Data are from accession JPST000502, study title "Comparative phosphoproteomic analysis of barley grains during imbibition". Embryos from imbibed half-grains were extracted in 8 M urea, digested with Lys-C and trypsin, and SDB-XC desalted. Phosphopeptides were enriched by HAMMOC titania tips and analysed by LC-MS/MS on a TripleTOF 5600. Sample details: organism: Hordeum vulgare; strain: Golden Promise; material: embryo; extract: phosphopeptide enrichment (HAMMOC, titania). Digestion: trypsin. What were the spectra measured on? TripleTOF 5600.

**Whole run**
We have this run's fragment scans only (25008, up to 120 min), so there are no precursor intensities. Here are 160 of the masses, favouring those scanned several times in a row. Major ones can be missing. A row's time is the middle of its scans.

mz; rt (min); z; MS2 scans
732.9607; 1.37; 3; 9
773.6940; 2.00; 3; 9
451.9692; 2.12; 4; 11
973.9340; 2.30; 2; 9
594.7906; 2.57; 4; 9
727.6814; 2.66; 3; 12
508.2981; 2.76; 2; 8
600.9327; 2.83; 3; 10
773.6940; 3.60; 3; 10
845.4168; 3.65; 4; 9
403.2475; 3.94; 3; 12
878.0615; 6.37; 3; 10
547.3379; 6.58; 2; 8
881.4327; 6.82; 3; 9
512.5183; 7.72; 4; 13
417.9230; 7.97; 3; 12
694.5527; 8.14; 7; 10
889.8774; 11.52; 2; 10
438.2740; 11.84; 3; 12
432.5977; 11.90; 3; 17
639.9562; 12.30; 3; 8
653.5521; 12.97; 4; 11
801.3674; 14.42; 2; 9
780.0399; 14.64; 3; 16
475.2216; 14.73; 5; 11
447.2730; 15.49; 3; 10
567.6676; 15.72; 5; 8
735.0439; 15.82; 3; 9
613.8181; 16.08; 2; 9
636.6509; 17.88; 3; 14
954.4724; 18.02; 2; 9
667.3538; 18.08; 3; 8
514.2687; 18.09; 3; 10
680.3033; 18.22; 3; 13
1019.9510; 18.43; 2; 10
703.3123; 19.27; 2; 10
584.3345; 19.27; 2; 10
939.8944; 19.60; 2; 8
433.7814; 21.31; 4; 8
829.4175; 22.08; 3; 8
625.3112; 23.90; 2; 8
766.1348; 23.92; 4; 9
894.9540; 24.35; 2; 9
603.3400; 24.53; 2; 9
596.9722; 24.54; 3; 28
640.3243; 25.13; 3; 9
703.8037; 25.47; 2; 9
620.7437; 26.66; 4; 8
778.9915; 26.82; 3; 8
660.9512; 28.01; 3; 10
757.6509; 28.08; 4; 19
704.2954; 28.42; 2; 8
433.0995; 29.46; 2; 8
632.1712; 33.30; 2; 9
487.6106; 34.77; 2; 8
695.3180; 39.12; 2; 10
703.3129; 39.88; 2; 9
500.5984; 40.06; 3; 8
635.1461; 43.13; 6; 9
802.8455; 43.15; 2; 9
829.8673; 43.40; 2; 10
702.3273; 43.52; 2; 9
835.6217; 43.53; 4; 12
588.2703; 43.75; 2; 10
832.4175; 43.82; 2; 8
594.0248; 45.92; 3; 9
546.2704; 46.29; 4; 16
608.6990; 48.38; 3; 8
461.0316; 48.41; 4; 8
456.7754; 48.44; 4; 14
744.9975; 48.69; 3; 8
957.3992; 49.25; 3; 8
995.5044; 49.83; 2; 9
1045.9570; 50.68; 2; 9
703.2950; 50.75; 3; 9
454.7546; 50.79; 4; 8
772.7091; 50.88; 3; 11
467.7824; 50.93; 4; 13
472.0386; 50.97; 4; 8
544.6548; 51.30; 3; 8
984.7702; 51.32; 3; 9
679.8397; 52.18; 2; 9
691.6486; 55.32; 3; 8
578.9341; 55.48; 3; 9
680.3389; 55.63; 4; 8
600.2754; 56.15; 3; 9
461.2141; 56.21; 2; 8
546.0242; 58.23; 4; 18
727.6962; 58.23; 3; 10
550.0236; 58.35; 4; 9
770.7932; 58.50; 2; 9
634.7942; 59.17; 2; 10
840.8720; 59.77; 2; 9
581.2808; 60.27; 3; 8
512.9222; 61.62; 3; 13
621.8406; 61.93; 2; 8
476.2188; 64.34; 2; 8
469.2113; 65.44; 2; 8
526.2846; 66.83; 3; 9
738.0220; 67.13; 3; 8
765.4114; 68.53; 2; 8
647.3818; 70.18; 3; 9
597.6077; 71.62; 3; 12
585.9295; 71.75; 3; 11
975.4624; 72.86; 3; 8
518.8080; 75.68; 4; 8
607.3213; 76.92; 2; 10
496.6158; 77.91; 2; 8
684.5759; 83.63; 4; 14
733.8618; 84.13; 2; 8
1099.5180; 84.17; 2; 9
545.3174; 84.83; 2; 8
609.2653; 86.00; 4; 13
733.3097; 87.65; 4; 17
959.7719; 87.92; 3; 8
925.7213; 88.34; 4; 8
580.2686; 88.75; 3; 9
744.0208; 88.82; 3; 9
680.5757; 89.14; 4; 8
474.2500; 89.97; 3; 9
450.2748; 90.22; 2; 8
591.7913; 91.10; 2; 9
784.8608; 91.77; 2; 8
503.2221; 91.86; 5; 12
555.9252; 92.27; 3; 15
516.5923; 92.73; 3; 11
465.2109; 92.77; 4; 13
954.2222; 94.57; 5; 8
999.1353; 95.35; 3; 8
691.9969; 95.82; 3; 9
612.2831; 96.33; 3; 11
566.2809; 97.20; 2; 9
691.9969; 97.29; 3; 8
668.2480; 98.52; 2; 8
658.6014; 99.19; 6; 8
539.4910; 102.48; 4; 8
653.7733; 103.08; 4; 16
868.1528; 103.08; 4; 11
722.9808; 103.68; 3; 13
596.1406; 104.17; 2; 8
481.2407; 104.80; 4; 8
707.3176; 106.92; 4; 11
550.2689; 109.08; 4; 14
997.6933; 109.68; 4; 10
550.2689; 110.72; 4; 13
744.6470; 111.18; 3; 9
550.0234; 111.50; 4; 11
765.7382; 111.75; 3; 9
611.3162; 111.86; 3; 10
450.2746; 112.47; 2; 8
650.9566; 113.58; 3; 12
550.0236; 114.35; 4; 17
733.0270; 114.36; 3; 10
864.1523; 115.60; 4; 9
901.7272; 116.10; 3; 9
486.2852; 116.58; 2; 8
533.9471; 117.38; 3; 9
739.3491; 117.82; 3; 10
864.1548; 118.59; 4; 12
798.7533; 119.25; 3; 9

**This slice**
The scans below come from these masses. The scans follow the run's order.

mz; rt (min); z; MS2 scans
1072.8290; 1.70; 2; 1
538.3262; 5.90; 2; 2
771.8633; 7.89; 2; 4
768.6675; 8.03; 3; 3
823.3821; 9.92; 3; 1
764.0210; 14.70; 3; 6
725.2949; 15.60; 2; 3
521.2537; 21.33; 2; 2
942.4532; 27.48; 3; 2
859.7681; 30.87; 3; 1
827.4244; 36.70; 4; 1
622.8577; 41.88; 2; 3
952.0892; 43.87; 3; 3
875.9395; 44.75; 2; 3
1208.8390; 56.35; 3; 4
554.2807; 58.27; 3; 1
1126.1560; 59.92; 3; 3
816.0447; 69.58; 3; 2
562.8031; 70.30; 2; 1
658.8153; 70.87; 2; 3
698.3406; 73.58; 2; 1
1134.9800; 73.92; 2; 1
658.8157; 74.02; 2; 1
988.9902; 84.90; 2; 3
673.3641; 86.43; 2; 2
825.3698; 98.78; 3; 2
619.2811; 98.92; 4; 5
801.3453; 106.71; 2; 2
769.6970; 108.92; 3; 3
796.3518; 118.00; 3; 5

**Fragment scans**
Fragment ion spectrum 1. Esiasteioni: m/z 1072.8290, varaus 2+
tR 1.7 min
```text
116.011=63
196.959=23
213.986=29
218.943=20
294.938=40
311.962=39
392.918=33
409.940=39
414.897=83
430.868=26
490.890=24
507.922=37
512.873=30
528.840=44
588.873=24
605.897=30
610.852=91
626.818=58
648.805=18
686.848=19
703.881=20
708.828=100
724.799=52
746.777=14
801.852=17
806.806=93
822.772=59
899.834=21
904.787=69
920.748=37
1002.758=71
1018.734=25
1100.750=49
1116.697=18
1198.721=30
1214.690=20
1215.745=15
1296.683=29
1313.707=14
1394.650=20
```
Assigned peaks: no assignments
Ranked matches: not identified

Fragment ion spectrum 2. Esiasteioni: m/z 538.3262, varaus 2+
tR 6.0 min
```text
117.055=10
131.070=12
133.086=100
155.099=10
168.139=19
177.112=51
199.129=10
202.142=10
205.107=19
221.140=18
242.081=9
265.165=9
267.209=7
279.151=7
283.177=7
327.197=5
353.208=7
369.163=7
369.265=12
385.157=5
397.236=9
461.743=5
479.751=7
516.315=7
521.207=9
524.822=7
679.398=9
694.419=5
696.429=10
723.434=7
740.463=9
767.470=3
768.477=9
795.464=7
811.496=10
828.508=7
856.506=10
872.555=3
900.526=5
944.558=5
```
Assigned peaks: no assignments
Ranked matches: not identified

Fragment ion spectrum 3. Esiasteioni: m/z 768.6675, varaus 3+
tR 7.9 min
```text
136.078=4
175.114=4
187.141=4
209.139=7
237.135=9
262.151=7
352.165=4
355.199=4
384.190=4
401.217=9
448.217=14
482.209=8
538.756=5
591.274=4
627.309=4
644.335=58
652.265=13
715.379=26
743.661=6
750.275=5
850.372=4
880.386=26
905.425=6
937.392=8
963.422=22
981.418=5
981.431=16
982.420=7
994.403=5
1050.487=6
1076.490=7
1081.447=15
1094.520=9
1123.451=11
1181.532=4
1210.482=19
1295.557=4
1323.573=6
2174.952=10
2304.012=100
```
Assigned peaks: a2 (209.139), b2 (237.135), y2 (262.151), b3 (352.165), y4 (448.217), b9-H2O 2+ (482.209), b10-H2O 2+ (538.756), b11 2+ (591.274), y6-NH3 (627.309), y6 (644.335), b6 (652.265), y7 (715.379), b7-NH3 (750.275), b8 (880.386), b9-H2O (963.422), b9 (981.431), b10-H2O (1076.490), b10 (1094.520), y8 (1123.451), b11 (1181.532), y9 (1210.482), y10 (1323.573)
Ranked matches:
1) HVDDNADITLSC(+305.07)APVGESR	highly likely, 90%

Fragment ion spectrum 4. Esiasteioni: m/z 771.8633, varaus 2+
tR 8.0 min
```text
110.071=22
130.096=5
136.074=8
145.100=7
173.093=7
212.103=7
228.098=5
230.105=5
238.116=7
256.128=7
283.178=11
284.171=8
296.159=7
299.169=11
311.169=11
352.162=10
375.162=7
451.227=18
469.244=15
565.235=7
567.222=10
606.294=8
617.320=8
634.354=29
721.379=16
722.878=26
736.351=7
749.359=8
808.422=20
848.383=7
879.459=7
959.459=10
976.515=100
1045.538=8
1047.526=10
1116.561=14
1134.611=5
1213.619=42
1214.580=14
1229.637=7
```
Assigned peaks: imm Y (136.074), b3-H2O (212.103), internal PAS (256.128), b4-H2O (311.169), b6-H3PO4 (469.244), b6 (567.222), y5-NH3 (617.320), y5 (634.354), y6 (721.379), parent-H3PO4 2+ (722.878), y14 2+ (736.351), y7 (808.422), y8 (879.459), y9 (976.515), y11-H3PO4 (1116.561)
Ranked matches:
1) AASVS(+79.97)APASSPYNLK	highly likely, 85%
2) AAS(+79.97)VSAPASSPYNLK	less likely, 15%
Positional isomers that this scan does not fully resolve.

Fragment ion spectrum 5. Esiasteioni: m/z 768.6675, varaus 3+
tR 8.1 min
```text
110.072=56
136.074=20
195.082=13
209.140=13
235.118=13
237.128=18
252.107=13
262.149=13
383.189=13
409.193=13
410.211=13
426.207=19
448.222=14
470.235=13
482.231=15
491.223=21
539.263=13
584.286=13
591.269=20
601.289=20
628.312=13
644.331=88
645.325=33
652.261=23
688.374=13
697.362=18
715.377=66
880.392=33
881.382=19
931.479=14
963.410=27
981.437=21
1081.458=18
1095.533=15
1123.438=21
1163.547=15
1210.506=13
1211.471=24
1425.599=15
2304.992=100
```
The same precursor as scan 3 and at about the same time. Shared peaks include scan 3's b9, b11 2+, y2, y4, y6, y7, y8 and y9.
Assigned peaks: imm H (110.072), a2 (209.140), y2 (262.149), y4 (448.222), b9 2+ (491.223), b11 2+ (591.269), y6 (644.331), b6 (652.261), y7-H2O (697.362), y7 (715.377), b8 (880.392), b9-H2O (963.410), b9 (981.437), y8 (1123.438), b11-H2O (1163.547), y9 (1210.506)
Ranked matches:
1) HVDDNADITLSC(+305.07)APVGESR	highly likely, 90%

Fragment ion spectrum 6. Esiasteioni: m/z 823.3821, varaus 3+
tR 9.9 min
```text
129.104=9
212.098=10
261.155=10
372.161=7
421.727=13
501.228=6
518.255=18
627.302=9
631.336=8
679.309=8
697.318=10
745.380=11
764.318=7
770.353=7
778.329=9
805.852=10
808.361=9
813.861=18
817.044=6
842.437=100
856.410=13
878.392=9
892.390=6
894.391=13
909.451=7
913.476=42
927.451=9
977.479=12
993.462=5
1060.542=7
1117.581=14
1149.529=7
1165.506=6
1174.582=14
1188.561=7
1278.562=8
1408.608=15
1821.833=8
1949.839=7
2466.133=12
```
Assigned peaks: y2 (261.155), y7 2+ (421.727), y4-NH3 (501.228), y4 (518.255), y5 (631.336), b6 (679.309), y6 (745.380), b15 2+ (778.329), b16 2+ (813.861), y7 (842.437), b8 (894.391), y8 (913.476), b9 (993.462), y9 (1060.542), y10 (1117.581), b11 (1165.506), y11 (1174.582), b14 (1408.608)
Ranked matches:
1) KYGQDSTNVGDEGGFAPNIQENK	almost certain, 99%

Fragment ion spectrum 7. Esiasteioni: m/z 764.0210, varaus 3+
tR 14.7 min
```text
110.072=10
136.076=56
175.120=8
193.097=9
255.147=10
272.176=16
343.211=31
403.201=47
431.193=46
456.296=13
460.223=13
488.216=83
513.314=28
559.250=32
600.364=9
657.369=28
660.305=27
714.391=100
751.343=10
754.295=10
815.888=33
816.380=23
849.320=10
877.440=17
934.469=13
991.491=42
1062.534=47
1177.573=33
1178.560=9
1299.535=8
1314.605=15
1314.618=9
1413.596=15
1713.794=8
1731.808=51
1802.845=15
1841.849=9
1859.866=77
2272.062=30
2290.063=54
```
Assigned peaks: imm H (110.072), imm Y (136.076), y1 (175.120), b2-H2O (193.097), y2-NH3 (255.147), y2 (272.176), y3 (343.211), a4 (403.201), b4 (431.193), y4 (456.296), a5 (460.223), b5 (488.216), y5 (513.314), b6 (559.250), y7 (657.369), b7 (660.305), y8 (714.391), y18 2+ (815.888), y9 (877.440), y10 (934.469), y11 (991.491), y12 (1062.534), y13 (1177.573), b14 (1299.535), y14 (1314.618), b16 (1413.596), y19-H2O (1713.794), y19 (1731.808), y20 (1802.845), y21-H2O (1841.849), y21 (1859.866), parent (2290.063)
Ranked matches:
1) (-17.03)-QVGYGATGTGTHDAGGYGGSGIAPR	almost certain, 99%

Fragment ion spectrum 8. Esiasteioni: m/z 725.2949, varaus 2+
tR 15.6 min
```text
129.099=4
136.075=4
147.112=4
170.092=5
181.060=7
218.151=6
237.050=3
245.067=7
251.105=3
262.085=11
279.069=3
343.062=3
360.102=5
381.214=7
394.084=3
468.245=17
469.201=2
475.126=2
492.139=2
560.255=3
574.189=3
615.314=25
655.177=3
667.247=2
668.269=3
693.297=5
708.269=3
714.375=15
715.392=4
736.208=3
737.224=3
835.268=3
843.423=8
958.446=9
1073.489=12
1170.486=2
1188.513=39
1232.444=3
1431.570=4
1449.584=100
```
Assigned peaks: imm Y (136.075), y1 (147.112), y2 (218.151), b2 (262.085), internal DDE (360.102), y3 (381.214), y4 (468.245), b4 (492.139), y5 (615.314), y11 2+ (668.269), parent-CH4SO 2+ (693.297), y6 (714.375), b6 (736.208), b7 (835.268), y7 (843.423), y8 (958.446), y9 (1073.489), y10-H2O (1170.486), y10 (1188.513), b10 (1232.444), parent (1449.584)
Ranked matches:
1) NM(+15.99)DDDEVFSYAK	almost certain, 99%

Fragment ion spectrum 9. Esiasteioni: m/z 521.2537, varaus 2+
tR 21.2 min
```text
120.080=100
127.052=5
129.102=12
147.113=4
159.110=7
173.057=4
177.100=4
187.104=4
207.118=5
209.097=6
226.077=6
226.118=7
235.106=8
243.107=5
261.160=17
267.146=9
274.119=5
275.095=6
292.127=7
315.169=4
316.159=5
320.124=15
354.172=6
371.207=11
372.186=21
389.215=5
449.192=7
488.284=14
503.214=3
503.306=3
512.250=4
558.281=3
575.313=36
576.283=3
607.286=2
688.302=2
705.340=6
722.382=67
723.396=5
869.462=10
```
Assigned peaks: imm F (120.080), y1-H2O (129.102), y1 (147.113), b2 (173.057), internal QN (243.107), y2 (261.160), a3 (292.127), internal SVQ (315.169), b3 (320.124), y3-H2O (371.207), y3-NH3 (372.186), y3 (389.215), y4 (488.284), parent-H2O 2+ (512.250), y5-NH3 (558.281), y5 (575.313), y6 (722.382), y7 (869.462)
Ranked matches:
1) DGFFSVQNK	almost certain, 99%

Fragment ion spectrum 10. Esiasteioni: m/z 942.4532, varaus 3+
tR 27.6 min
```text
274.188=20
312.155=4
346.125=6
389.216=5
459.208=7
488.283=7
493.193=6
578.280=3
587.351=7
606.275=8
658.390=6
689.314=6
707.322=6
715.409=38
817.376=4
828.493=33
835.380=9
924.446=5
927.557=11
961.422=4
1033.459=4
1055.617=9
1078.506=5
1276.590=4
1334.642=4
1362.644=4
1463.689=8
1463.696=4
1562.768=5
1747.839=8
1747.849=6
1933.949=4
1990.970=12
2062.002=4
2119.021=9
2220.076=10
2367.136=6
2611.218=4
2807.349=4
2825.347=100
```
Assigned peaks: y2 (274.188), b3-H2O (312.155), internal TDE (346.125), y3 (389.216), b4 (459.208), y4 (488.283), internal TDEF (493.193), a5 (578.280), y5 (587.351), b5 (606.275), y6 (658.390), b6-H2O (689.314), b6 (707.322), y7 (715.409), b8-H2O (817.376), y8 (828.493), b8 (835.380), y9 (927.557), b10-H2O (961.422), y10 (1055.617), b11 (1078.506), b14 (1362.644), y11 (1463.696), y12 (1562.768), y14 (1747.849), y16 (1933.949), y17 (1990.970), y18 (2062.002), y19 (2119.021), y20 (2220.076), y21 (2367.136), y23 (2611.218), parent (2825.347)
Ranked matches:
1) ITDEFTGAGSVGQVC(+305.07)QVIGAVVDVR	highly likely, 90%

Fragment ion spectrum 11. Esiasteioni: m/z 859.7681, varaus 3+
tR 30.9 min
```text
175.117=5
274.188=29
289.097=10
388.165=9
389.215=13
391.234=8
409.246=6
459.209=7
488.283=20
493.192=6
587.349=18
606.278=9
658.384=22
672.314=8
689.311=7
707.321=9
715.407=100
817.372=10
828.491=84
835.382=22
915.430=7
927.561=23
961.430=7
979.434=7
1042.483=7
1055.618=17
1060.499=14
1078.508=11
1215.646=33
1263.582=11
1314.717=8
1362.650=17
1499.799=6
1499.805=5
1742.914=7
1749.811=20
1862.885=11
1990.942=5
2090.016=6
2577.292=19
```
Relative to scan 10, the neutral mass is about 248.06 Da lighter. Shared peaks include scan 10's y3, y4, y5, y6, y7, y8, y9 and y10. Moved by the same mass: that scan's y11 to 1215.646, y12 to 1314.717, y14 to 1499.799, y17 to 1742.914.
Assigned peaks: y1 (175.117), y2 (274.188), internal C(+57.02)Q (289.097), internal QVC(+57.02) (388.165), y3 (389.215), b4 (459.209), y4 (488.283), internal TDEF (493.192), y5 (587.349), b5 (606.278), y6 (658.384), b6-H2O (689.311), b6 (707.321), y7 (715.407), b8-H2O (817.372), y8 (828.491), b8 (835.382), y9 (927.561), b10-H2O (961.430), b10 (979.434), y10 (1055.618), b11-H2O (1060.499), b11 (1078.508), y11 (1215.646), b13 (1263.582), y12 (1314.717), b14 (1362.650), y14 (1499.799), y17 (1742.914), b17 (1749.811), b18 (1862.885), b20 (1990.942), b21 (2090.016), parent (2577.292)
Ranked matches:
1) ITDEFTGAGSVGQVC(+57.02)QVIGAVVDVR	almost certain, 99%

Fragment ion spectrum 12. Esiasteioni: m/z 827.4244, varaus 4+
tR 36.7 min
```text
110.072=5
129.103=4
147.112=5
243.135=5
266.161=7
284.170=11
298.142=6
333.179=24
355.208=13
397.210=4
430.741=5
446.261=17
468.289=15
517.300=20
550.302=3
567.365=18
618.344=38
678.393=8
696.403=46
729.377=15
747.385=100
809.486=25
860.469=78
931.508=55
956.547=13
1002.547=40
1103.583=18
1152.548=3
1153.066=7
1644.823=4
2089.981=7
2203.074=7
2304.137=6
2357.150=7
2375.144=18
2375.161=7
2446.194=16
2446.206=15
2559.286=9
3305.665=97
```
Assigned peaks: imm H (110.072), y1-H2O (129.103), y1 (147.112), y2-H2O (266.161), y2 (284.170), y3 (355.208), y4 (468.289), y5 (567.365), y6-H2O (678.393), y6 (696.403), y7 (809.486), y8 (956.547)
Ranked matches:
1) C(+57.02)EEELTAAIETALGEKKDSLC(+57.02)FIEVIAHK selected as M+2	highly likely, 90%

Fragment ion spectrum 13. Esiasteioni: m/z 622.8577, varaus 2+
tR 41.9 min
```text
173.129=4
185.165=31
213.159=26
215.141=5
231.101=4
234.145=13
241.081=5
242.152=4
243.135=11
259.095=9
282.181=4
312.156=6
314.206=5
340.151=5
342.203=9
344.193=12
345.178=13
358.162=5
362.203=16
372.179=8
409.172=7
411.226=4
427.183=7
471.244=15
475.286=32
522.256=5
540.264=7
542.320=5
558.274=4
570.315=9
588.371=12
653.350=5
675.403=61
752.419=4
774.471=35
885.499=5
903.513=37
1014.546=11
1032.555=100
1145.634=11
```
Assigned peaks: a2 (185.165), b2 (213.159), internal LE-CO (215.141), y2 (234.145), internal EE-H2O (241.081), internal LE (243.135), internal EE (259.095), a3 (314.206), internal EEV-H2O (340.151), b3 (342.203), y3-H2O (344.193), y3-NH3 (345.178), internal EEV (358.162), y3 (362.203), internal LEE (372.179), b4 (471.244), y4 (475.286), a5 (542.320), b5 (570.315), y5 (588.371), y6 (675.403), b7-H2O (752.419), y7 (774.471), y8-H2O (885.499), y8 (903.513), y9-H2O (1014.546), y9 (1032.555), y10 (1145.634)
Ranked matches:
1) VLEEVSILQSK	almost certain, 99%

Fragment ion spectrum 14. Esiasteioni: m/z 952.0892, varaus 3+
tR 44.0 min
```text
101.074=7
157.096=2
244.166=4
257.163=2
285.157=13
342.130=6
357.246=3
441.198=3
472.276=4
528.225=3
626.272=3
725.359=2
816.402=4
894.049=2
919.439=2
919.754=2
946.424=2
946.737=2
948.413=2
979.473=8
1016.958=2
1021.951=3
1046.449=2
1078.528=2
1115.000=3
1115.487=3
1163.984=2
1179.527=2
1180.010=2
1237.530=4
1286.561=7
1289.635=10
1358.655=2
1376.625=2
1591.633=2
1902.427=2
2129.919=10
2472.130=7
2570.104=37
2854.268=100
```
Assigned peaks: b2 (157.096), y2 (244.166), a3 (257.163), b3 (285.157), internal PDE (342.130), y3 (357.246), internal PDEV (441.198), y4 (472.276), b6 (626.272), b7 (725.359), y7 (816.402), parent-H3PO4 3+ (919.439), parent-NH3 3+ (946.424), y17 2+ (948.413), y8 (979.473), y18 2+ (1021.951), y9 (1078.528), y20 2+ (1115.000), y21 2+ (1179.527), y11 (1289.635), y12-H3PO4 (1358.655), y19 (2129.919), y23-H3PO4 (2472.130), y23 (2570.104), parent (2854.268)
Ranked matches:
1) VGQPDEVSFSGASHS(+79.97)PNVYSQEDLPK	more likely than not, 80%
2) VGQPDEVSFS(+79.97)GASHSPNVYSQEDLPK	less likely, 10%
3) VGQPDEVSFSGAS(+79.97)HSPNVYSQEDLPK	less likely, 10%
Positional isomers that this scan does not fully resolve.

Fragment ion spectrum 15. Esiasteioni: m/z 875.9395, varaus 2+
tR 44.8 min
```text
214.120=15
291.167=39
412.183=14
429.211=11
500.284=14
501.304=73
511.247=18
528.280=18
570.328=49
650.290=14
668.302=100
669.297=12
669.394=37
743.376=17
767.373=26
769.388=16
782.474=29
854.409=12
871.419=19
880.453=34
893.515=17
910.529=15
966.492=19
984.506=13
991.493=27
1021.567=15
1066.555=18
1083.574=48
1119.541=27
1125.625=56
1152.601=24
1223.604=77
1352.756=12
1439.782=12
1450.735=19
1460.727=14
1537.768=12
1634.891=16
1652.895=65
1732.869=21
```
Assigned peaks: b2 (214.120), y3 (291.167), a6 (500.284), y5 (501.304), b6-NH3 (511.247), b6 (528.280), y6-H3PO4 (570.328), y6-H2O (650.290), y6 (668.302), y7-H3PO4 (669.394), b8 (743.376), y7 (767.373), y15 2+ (769.388), y8-H3PO4 (782.474), b9-NH3 (854.409), y8 (880.453), y9-H3PO4 (910.529), b10-H2O (966.492), b10 (984.506), y9-NH3 (991.493), b11-NH3 (1066.555), b11 (1083.574), y10-NH3 (1119.541), y11-H3PO4 (1125.625), b12-H3PO4 (1152.601), y11 (1223.604), y14-H3PO4 (1352.756), y15-H3PO4 (1439.782), y14 (1450.735), b14 (1460.727), y15 (1537.768)
Ranked matches:
1) VNSGGLSQQLVS(+79.97)PLGSK	almost certain, 99%

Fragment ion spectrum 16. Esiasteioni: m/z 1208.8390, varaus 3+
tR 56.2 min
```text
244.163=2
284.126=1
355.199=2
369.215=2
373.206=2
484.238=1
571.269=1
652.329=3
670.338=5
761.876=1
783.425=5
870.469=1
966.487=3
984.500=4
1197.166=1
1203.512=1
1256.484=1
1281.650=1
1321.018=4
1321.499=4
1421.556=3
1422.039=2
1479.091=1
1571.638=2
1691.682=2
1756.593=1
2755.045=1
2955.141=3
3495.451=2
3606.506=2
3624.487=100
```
Assigned peaks: y2 (244.163), b3 (284.126), y3-H2O (355.199), y3 (373.206), b5 (484.238), b6 (571.269), b7-H2O (652.329), b7 (670.338), b8 (783.425), b9 (870.469), b10-H2O (966.487), b10 (984.500), b13 (1281.650), y22 2+ (1321.018), y24 2+ (1421.556), y13 (1756.593), y23 (2755.045), y25 (2955.141), parent (3624.487)
Ranked matches:
1) APDLSSVISNPEASTAAQEDDEDC(+305.07)DETGVEPK	less likely, 30%
2) another sequence or form	more likely than not, 70%

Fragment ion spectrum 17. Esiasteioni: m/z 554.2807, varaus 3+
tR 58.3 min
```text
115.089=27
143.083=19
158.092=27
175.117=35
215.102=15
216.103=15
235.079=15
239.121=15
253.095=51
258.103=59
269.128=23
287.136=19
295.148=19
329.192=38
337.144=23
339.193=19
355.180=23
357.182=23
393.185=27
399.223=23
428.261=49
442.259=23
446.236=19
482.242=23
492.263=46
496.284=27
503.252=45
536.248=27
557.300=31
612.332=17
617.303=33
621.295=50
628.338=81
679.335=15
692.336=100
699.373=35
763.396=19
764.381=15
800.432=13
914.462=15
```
Assigned peaks: b2 (143.083), y1-NH3 (158.092), y1 (175.117), b3 (258.103), y3-CH4SO (329.192), b4 (357.182), y3 (393.185), internal ADVL (399.223), y4-CH4SO (428.261), y4 (492.263), y5-CH4SO (557.300), b7 (612.332), y5 (621.295), y6-CH4SO (628.338), y6 (692.336), y7-CH4SO (699.373), y9-CH4SO (914.462)
Ranked matches:
1) AADVLAAANTAAEVAM(+15.99)R	almost certain, 99%

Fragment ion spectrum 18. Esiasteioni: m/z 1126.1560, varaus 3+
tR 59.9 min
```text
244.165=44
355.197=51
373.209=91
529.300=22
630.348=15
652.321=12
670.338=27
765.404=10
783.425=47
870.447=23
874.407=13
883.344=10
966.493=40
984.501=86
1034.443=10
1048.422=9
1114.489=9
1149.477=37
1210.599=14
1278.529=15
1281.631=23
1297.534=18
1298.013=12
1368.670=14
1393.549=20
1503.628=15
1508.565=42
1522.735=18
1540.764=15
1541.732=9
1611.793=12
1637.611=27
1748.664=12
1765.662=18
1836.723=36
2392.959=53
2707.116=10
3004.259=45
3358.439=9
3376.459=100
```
Assigned peaks: y2 (244.165), y3-H2O (355.197), y3 (373.209), y5 (529.300), y6 (630.348), b7-H2O (652.321), b7 (670.338), b8-H2O (765.404), b8 (783.425), b9 (870.447), y8 (874.407), y15 2+ (883.344), b10-H2O (966.493), b10 (984.501), y9 (1034.443), y19 2+ (1048.422), y10 (1149.477), b12 (1210.599), y11 (1278.529), b13 (1281.631), y24 2+ (1297.534), b14 (1368.670), y12 (1393.549), y13 (1508.565), b16-H2O (1522.735), b16 (1540.764), b17 (1611.793), y14 (1637.611), y15-NH3 (1748.664), y15 (1765.662), y16 (1836.723), y22 (2392.959), y25 (2707.116), b29 (3004.259), parent (3376.459)
Ranked matches:
1) APDLSSVISNPEASTAAQEDDEDC(+57.02)DETGVEPK	almost certain, 98%

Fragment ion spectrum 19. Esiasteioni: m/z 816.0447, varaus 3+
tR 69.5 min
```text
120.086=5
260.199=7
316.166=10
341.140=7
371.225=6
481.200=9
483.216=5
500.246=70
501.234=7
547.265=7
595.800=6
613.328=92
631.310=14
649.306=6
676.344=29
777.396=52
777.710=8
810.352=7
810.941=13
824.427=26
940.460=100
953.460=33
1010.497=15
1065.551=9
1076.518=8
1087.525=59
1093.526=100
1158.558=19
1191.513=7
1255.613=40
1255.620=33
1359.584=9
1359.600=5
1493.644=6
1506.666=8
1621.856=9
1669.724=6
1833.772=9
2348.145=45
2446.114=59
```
Assigned peaks: y2 (260.199), internal PAF (316.166), y3-H2O (371.225), b4-NH3 (483.216), b4 (500.246), b10-H3PO4 2+ (547.265), b11-H3PO4 2+ (595.800), b5 (613.328), b12-H3PO4 2+ (631.310), y6 (676.344), y7 (777.396), b7 (824.427), y8 (940.460), b8 (953.460), b9 (1010.497), y9 (1087.525), b10-H3PO4 (1093.526), y10 (1158.558), b10 (1191.513), y11 (1255.620), b12 (1359.600), y13 (1493.644), b13 (1506.666), b14 (1669.724), y16 (1833.772), parent (2446.114)
Ranked matches:
1) RDLDLPNEGT(+79.97)PAFYTGTEELK	almost certain, 99%

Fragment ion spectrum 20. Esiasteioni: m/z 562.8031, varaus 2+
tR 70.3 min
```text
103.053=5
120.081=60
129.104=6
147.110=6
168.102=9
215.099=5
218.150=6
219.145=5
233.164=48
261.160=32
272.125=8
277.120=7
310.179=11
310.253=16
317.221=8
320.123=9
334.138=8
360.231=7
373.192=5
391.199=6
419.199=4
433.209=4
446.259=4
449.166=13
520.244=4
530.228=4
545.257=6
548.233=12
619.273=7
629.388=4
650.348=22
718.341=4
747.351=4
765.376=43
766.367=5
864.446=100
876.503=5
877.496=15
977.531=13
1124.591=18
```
Assigned peaks: imm F (120.081), y1-H2O (129.104), y2 (218.150), a2 (233.164), b2 (261.160), internal VDG (272.125), internal FE (277.120), y3 (317.221), internal DGF (320.123), internal GFE (334.138), b3 (360.231), internal GFEV (433.209), y4 (446.259), internal DGFE (449.166), y6 (650.348), y7 (765.376), y8 (864.446), y9 (977.531), parent (1124.591)
Ranked matches:
1) FLVDGFEVAK	almost certain, 99%

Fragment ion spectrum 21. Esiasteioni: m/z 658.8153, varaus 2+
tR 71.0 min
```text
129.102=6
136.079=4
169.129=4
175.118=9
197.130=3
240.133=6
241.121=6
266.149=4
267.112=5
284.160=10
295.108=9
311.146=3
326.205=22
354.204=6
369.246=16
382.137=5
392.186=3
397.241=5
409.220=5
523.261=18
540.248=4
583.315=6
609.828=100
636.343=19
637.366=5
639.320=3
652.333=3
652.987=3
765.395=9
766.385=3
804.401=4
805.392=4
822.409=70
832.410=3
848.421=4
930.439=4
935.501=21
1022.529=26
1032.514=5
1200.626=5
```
Assigned peaks: y1 (175.118), b2-H3PO4 (197.130), a2 (267.112), b3-H3PO4 (284.160), b2 (295.108), b3 (382.137), y3-NH3 (392.186), b4-H3PO4 (397.241), y3 (409.220), y4 (523.261), b6-H3PO4 (583.315), parent-H3PO4 2+ (609.828), y5 (636.343), y6 (765.395), y7-H2O (804.401), y7-NH3 (805.392), y7 (822.409), y8 (935.501), y9 (1022.529)
Ranked matches:
1) T(+79.97)LSLGELNYAR	almost certain, 99%

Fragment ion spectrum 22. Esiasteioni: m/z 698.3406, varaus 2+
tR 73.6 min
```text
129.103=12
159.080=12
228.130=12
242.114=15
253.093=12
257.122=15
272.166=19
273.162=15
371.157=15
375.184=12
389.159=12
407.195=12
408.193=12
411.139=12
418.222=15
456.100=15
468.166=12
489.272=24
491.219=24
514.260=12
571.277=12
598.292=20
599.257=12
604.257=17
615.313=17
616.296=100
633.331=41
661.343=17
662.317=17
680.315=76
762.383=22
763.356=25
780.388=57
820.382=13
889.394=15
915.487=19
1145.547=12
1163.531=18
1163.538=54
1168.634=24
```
Assigned peaks: b3-H2O (242.114), internal AQG (257.122), b4-H2O (371.157), b4 (389.159), y4 (418.222), y5 (489.272), b6-H2O (598.292), b6-NH3 (599.257), y7-H2O (615.313), b6 (616.296), y7 (633.331), y8-H2O (762.383), b7 (763.356), y8 (780.388), b8 (820.382), b9-H2O (889.394), b12 (1163.531)
Ranked matches:
1) SATENIFGSAQGLT	almost certain, 99%

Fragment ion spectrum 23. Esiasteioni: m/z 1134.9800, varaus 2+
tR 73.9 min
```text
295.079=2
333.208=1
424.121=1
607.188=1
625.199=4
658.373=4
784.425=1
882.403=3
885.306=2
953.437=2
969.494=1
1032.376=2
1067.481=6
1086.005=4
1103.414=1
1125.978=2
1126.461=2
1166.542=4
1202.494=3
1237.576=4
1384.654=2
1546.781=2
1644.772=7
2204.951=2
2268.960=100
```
Assigned peaks: b2 (295.079), y3 (333.208), b3 (424.121), b5-H2O (607.188), b5 (625.199), y6 (658.373), y8-H3PO4 (784.425), y8 (882.403), b7 (885.306), y9 (953.437), y10-H3PO4 (969.494), b8 (1032.376), y10 (1067.481), parent-H3PO4 2+ (1086.005), b9 (1103.414), parent-H2O 2+ (1125.978), parent-NH3 2+ (1126.461), y11 (1166.542), b10 (1202.494), y12 (1237.576), y13 (1384.654), y15-H3PO4 (1546.781), y15 (1644.772), parent (2268.960)
Ranked matches:
1) M(+15.99)M(+15.99)ESNPYFAVNAGS(+79.97)PLDVSK	almost certain, 99%

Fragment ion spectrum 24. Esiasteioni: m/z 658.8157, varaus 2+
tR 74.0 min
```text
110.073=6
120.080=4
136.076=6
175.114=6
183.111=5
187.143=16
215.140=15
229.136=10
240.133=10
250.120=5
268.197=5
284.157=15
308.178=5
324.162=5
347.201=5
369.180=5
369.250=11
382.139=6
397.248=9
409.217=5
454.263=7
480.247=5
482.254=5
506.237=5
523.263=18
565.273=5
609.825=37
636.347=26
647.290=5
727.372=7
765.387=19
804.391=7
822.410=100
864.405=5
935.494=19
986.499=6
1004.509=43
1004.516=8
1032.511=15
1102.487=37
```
The same precursor as scan 21, but 3 min later. A modification may sit on another residue here, which would move the fragments between the two sites. The peaks in common include that scan's b3, y3, y4, y5, y6, y7 and y8.
Assigned peaks: imm Y (136.076), a2 (187.143), b2 (215.140), b3-H3PO4 (284.157), b3 (382.139), b4-H3PO4 (397.248), y3 (409.217), b5-H3PO4 (454.263), y4-NH3 (506.237), y4 (523.263), parent-H3PO4 2+ (609.825), y5 (636.347), y6 (765.387), y7-H2O (804.391), y7 (822.410), y8 (935.494), y9-H3PO4 (1004.516), y9 (1102.487)
Ranked matches:
1) TLS(+79.97)LGELNYAR	almost certain, 99%

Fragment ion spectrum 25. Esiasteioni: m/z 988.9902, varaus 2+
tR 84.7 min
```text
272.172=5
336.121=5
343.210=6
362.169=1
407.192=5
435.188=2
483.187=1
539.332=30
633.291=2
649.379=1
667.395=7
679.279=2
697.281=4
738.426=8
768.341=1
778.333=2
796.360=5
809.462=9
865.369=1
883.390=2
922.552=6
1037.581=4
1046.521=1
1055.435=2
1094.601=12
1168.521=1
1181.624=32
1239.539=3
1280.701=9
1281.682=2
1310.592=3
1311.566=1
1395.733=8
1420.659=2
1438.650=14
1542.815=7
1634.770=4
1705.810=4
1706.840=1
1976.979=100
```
Assigned peaks: y2 (272.172), b3 (336.121), y3 (343.210), internal DVF (362.169), a4 (407.192), b4 (435.188), y5 (539.332), y6 (667.395), b6-H2O (679.279), b6 (697.281), y7 (738.426), b7-H2O (778.333), b7 (796.360), y8 (809.462), b8-H2O (865.369), b8 (883.390), y9 (922.552), y10 (1037.581), b10 (1055.435), y11 (1094.601), b11 (1168.521), y12 (1181.624), b12 (1239.539), y13 (1280.701), b13 (1310.592), y14 (1395.733), b14-H2O (1420.659), b14 (1438.650), y15 (1542.815), b16 (1634.770), b17 (1705.810), parent (1976.979)
Ranked matches:
1) YGDVFDVSGDLAAQPVAPR	almost certain, 99%

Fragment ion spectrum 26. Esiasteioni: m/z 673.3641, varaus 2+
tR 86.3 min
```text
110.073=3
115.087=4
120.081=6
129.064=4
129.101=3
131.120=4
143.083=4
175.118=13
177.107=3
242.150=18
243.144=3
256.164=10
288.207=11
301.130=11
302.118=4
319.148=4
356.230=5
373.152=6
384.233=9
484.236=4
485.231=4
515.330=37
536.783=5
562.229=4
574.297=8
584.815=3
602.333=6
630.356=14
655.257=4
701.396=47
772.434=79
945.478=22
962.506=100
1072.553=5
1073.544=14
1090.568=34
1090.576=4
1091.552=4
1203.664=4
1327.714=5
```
Assigned peaks: a2 (115.087), b2 (143.083), y1 (175.118), internal LQ (242.150), b3 (256.164), y2 (288.207), y4 (515.330), y9-H2O 2+ (536.783), b5 (574.297), y10 2+ (602.333), y5 (630.356), y6 (701.396), y7 (772.434), y8-NH3 (945.478), y8 (962.506), y9-H2O (1072.553), y9-NH3 (1073.544), y9 (1090.568), y10 (1203.664)
Ranked matches:
1) AALQW(+3.99)AADNLLR	highly likely, 90%

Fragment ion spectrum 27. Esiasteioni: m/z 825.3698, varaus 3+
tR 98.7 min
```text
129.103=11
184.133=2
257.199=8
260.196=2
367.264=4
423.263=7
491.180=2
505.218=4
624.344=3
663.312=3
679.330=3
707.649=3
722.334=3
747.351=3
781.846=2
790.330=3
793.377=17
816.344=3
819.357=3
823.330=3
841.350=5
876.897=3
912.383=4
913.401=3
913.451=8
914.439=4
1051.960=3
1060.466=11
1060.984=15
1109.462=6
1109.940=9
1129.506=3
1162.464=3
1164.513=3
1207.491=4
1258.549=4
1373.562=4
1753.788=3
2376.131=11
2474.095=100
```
Assigned peaks: b2 2+ (129.103), b2 (257.199), y2 (260.196), y3 (423.263), b7-H3PO4 (624.344), b7 (722.334), parent-H2O 3+ (819.357), y17 2+ (876.897), y9 (913.451), y22-H3PO4 2+ (1060.466), y22 2+ (1109.462), y11 (1129.506), b23 2+ (1164.513), y12 (1258.549), y13 (1373.562), parent (2474.095)
Ranked matches:
1) KKPS(+79.97)GGSHGGKDESEGGGFGDYLK	about even, 55%
2) KKPSGGS(+79.97)HGGKDESEGGGFGDYLK	less likely, 35%
Positional isomers that this scan does not fully resolve.

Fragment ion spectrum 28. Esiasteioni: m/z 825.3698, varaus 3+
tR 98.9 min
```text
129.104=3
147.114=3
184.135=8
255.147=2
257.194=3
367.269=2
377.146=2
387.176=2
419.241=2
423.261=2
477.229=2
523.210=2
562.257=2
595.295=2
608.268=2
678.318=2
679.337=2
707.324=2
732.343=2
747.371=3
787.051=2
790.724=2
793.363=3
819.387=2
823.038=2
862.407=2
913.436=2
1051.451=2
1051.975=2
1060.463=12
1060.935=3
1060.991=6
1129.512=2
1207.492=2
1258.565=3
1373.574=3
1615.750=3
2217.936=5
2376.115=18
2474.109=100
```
Assigned peaks: b2 2+ (129.104), y1 (147.114), b2 (257.194), internal GFGD (377.146), y3 (423.261), b15-H3PO4 2+ (732.343), y9 (913.436), y22-H3PO4 2+ (1060.463), y21 2+ (1060.935), y11 (1129.512), y12 (1258.565), y13 (1373.574), y16 (1615.750), y22 (2217.936), parent (2474.109)
Ranked matches:
1) KKPS(+79.97)GGSHGGKDESEGGGFGDYLK	about even, 45%
2) KKPSGGS(+79.97)HGGKDESEGGGFGDYLK	about even, 40%
Positional isomers that this scan does not fully resolve.

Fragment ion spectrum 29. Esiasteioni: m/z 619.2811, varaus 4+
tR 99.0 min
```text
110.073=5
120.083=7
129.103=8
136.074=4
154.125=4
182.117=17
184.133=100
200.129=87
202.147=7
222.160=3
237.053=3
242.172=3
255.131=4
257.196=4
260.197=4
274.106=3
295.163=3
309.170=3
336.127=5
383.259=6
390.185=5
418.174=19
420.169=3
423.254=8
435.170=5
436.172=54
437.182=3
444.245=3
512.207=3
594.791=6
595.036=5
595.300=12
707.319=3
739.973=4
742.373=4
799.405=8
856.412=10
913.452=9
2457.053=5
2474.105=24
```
Assigned peaks: imm H (110.073), imm F (120.083), b2 2+ (129.103), imm Y (136.074), b2 (257.196), y2 (260.197), y3 (423.254), parent-H3PO4 4+ (594.791), y5 (595.300), y22 3+ (739.973), y6 (742.373), y7 (799.405), y8 (856.412), y9 (913.452), parent (2474.105)
Ranked matches:
1) KKPSGGSHGGKDES(+79.97)EGGGFGDYLK	less likely, 35%
2) KKPSGGS(+79.97)HGGKDESEGGGFGDYLK	less likely, 25%
3) KKPS(+79.97)GGSHGGKDESEGGGFGDYLK	less likely, 25%
Positional isomers that this scan does not fully resolve.

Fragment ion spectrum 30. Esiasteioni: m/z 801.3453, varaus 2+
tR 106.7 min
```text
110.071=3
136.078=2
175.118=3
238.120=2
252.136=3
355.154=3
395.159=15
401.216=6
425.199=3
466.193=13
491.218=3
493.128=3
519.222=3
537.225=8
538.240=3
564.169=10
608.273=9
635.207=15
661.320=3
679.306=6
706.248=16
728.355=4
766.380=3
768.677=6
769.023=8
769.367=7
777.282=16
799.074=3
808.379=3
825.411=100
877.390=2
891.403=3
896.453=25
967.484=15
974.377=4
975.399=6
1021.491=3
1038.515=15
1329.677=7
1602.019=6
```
Assigned peaks: y1 (175.118), b4-H3PO4 (395.159), y3 (401.216), b5-H3PO4 (466.193), b4 (493.128), b6-H3PO4 (537.225), b5 (564.169), b7-H3PO4 (608.273), b6 (635.207), y13 2+ (661.320), b8-H3PO4 (679.306), b7 (706.248), y6 (728.355), b8 (777.282), y7-NH3 (808.379), y7 (825.411), y8 (896.453), y9 (967.484), y10-NH3 (1021.491), y10 (1038.515)
Ranked matches:
1) (+42.01)-AS(+79.97)PDAAAAPPTEPER	almost certain, 99%

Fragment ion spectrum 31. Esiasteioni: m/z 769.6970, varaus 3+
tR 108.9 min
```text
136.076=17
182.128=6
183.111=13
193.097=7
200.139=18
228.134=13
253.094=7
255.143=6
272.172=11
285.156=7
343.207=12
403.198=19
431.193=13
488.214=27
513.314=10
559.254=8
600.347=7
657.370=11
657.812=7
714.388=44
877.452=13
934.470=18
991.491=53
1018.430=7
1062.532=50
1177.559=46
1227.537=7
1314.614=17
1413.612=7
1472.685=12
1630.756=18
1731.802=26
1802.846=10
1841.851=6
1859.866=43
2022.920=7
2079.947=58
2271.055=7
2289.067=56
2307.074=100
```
Relative to scan 7, this peptide measures about 17.03 Da heavier. Shared peaks include scan 7's y10, y11, y12, y13, y14, y19, y20 and y21.
Assigned peaks: imm Y (136.076), a2 (200.139), b2 (228.134), internal HD (253.094), y2-NH3 (255.143), y2 (272.172), b3 (285.156), y3 (343.207), b4-NH3 (431.193), b5-NH3 (488.214), y5 (513.314), b6-NH3 (559.254), y6 (600.347), y7 (657.370), y14 2+ (657.812), y8 (714.388), y9 (877.452), y10 (934.470), y11 (991.491), y12 (1062.532), y13 (1177.559), b13-H2O (1227.537), y14 (1314.614), b16-NH3 (1413.612), y16 (1472.685), y18 (1630.756), y19 (1731.802), y20 (1802.846), y21-H2O (1841.851), y21 (1859.866), y22 (2022.920), y23 (2079.947), parent (2307.074)
Ranked matches:
1) QVGYGATGTGTHDAGGYGGSGIAPR	almost certain, 99%

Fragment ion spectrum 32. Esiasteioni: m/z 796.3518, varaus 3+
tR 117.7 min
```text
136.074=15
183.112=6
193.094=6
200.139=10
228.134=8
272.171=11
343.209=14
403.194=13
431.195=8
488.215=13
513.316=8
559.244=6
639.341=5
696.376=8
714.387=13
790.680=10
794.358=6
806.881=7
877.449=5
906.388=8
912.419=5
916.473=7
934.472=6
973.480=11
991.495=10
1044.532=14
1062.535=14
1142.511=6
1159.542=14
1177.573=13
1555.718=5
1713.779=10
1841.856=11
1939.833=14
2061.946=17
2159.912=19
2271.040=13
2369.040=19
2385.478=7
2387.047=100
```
Relative to scan 31, the neutral mass is about 79.96 Da heavier. Shared peaks include scan 31's y2, y3, y5, y8, y9, y10, y11 and y12. Shifted by that mass: scan 31's y21 to 1939.833, y23 to 2159.912.
Assigned peaks: imm Y (136.074), a2 (200.139), b2 (228.134), y2 (272.171), y3 (343.209), b4-NH3 (431.195), b5-NH3 (488.215), y5 (513.316), y8-H2O (696.376), y8 (714.387), parent-NH3 3+ (790.680), y18-H3PO4 2+ (806.881), y9 (877.449), y19 2+ (906.388), y10 (934.472), y11-H2O (973.480), y11 (991.495), y12-H2O (1044.532), y12 (1062.535), y13-H2O (1159.542), y17-H3PO4 (1555.718), y19-H3PO4 (1713.779), y21-H3PO4 (1841.856), y21 (1939.833), y23-H3PO4 (2061.946), y23 (2159.912), parent (2387.047)
Ranked matches:
1) QVGYGATGT(+79.97)GTHDAGGYGGSGIAPR	about even, 55%
2) QVGYGATGTGT(+79.97)HDAGGYGGSGIAPR	about even, 40%
Positional isomers that this scan does not fully resolve.

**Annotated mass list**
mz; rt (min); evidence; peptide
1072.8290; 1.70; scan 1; no label
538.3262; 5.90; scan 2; no label
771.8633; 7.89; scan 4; AASVS(+79.97)APASSPYNLK (site uncertain)
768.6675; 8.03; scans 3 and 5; HVDDNADITLSC(+305.07)APVGESR
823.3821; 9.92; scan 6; KYGQDSTNVGDEGGFAPNIQENK
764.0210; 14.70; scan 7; (-17.03)-QVGYGATGTGTHDAGGYGGSGIAPR
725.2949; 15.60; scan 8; NM(+15.99)DDDEVFSYAK
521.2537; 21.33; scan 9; DGFFSVQNK
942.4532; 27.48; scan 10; ITDEFTGAGSVGQVC(+305.07)QVIGAVVDVR
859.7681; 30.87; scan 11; ITDEFTGAGSVGQVC(+57.02)QVIGAVVDVR
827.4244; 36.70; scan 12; C(+57.02)EEELTAAIETALGEKKDSLC(+57.02)FIEVIAHK selected as M+2
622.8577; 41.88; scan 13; VLEEVSILQSK
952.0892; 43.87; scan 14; VGQPDEVSFSGASHS(+79.97)PNVYSQEDLPK (site uncertain)
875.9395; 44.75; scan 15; VNSGGLSQQLVS(+79.97)PLGSK
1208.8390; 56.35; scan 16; APDLSSVISNPEASTAAQEDDEDC(+305.07)DETGVEPK (only a guess)
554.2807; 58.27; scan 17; AADVLAAANTAAEVAM(+15.99)R
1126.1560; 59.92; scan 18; APDLSSVISNPEASTAAQEDDEDC(+57.02)DETGVEPK
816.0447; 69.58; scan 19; RDLDLPNEGT(+79.97)PAFYTGTEELK
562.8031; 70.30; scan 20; FLVDGFEVAK
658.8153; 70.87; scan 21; T(+79.97)LSLGELNYAR
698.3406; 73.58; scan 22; SATENIFGSAQGLT
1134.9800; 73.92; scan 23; M(+15.99)M(+15.99)ESNPYFAVNAGS(+79.97)PLDVSK
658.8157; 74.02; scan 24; TLS(+79.97)LGELNYAR
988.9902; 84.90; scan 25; YGDVFDVSGDLAAQPVAPR
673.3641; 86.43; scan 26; AALQW(+3.99)AADNLLR
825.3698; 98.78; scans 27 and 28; KKPS(+79.97)GGSHGGKDESEGGGFGDYLK (site uncertain)
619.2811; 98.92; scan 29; KKPSGGSHGGKDES(+79.97)EGGGFGDYLK (site uncertain)
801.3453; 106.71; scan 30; (+42.01)-AS(+79.97)PDAAAAPPTEPER
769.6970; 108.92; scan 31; QVGYGATGTGTHDAGGYGGSGIAPR
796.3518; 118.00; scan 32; QVGYGATGT(+79.97)GTHDAGGYGGSGIAPR (site uncertain)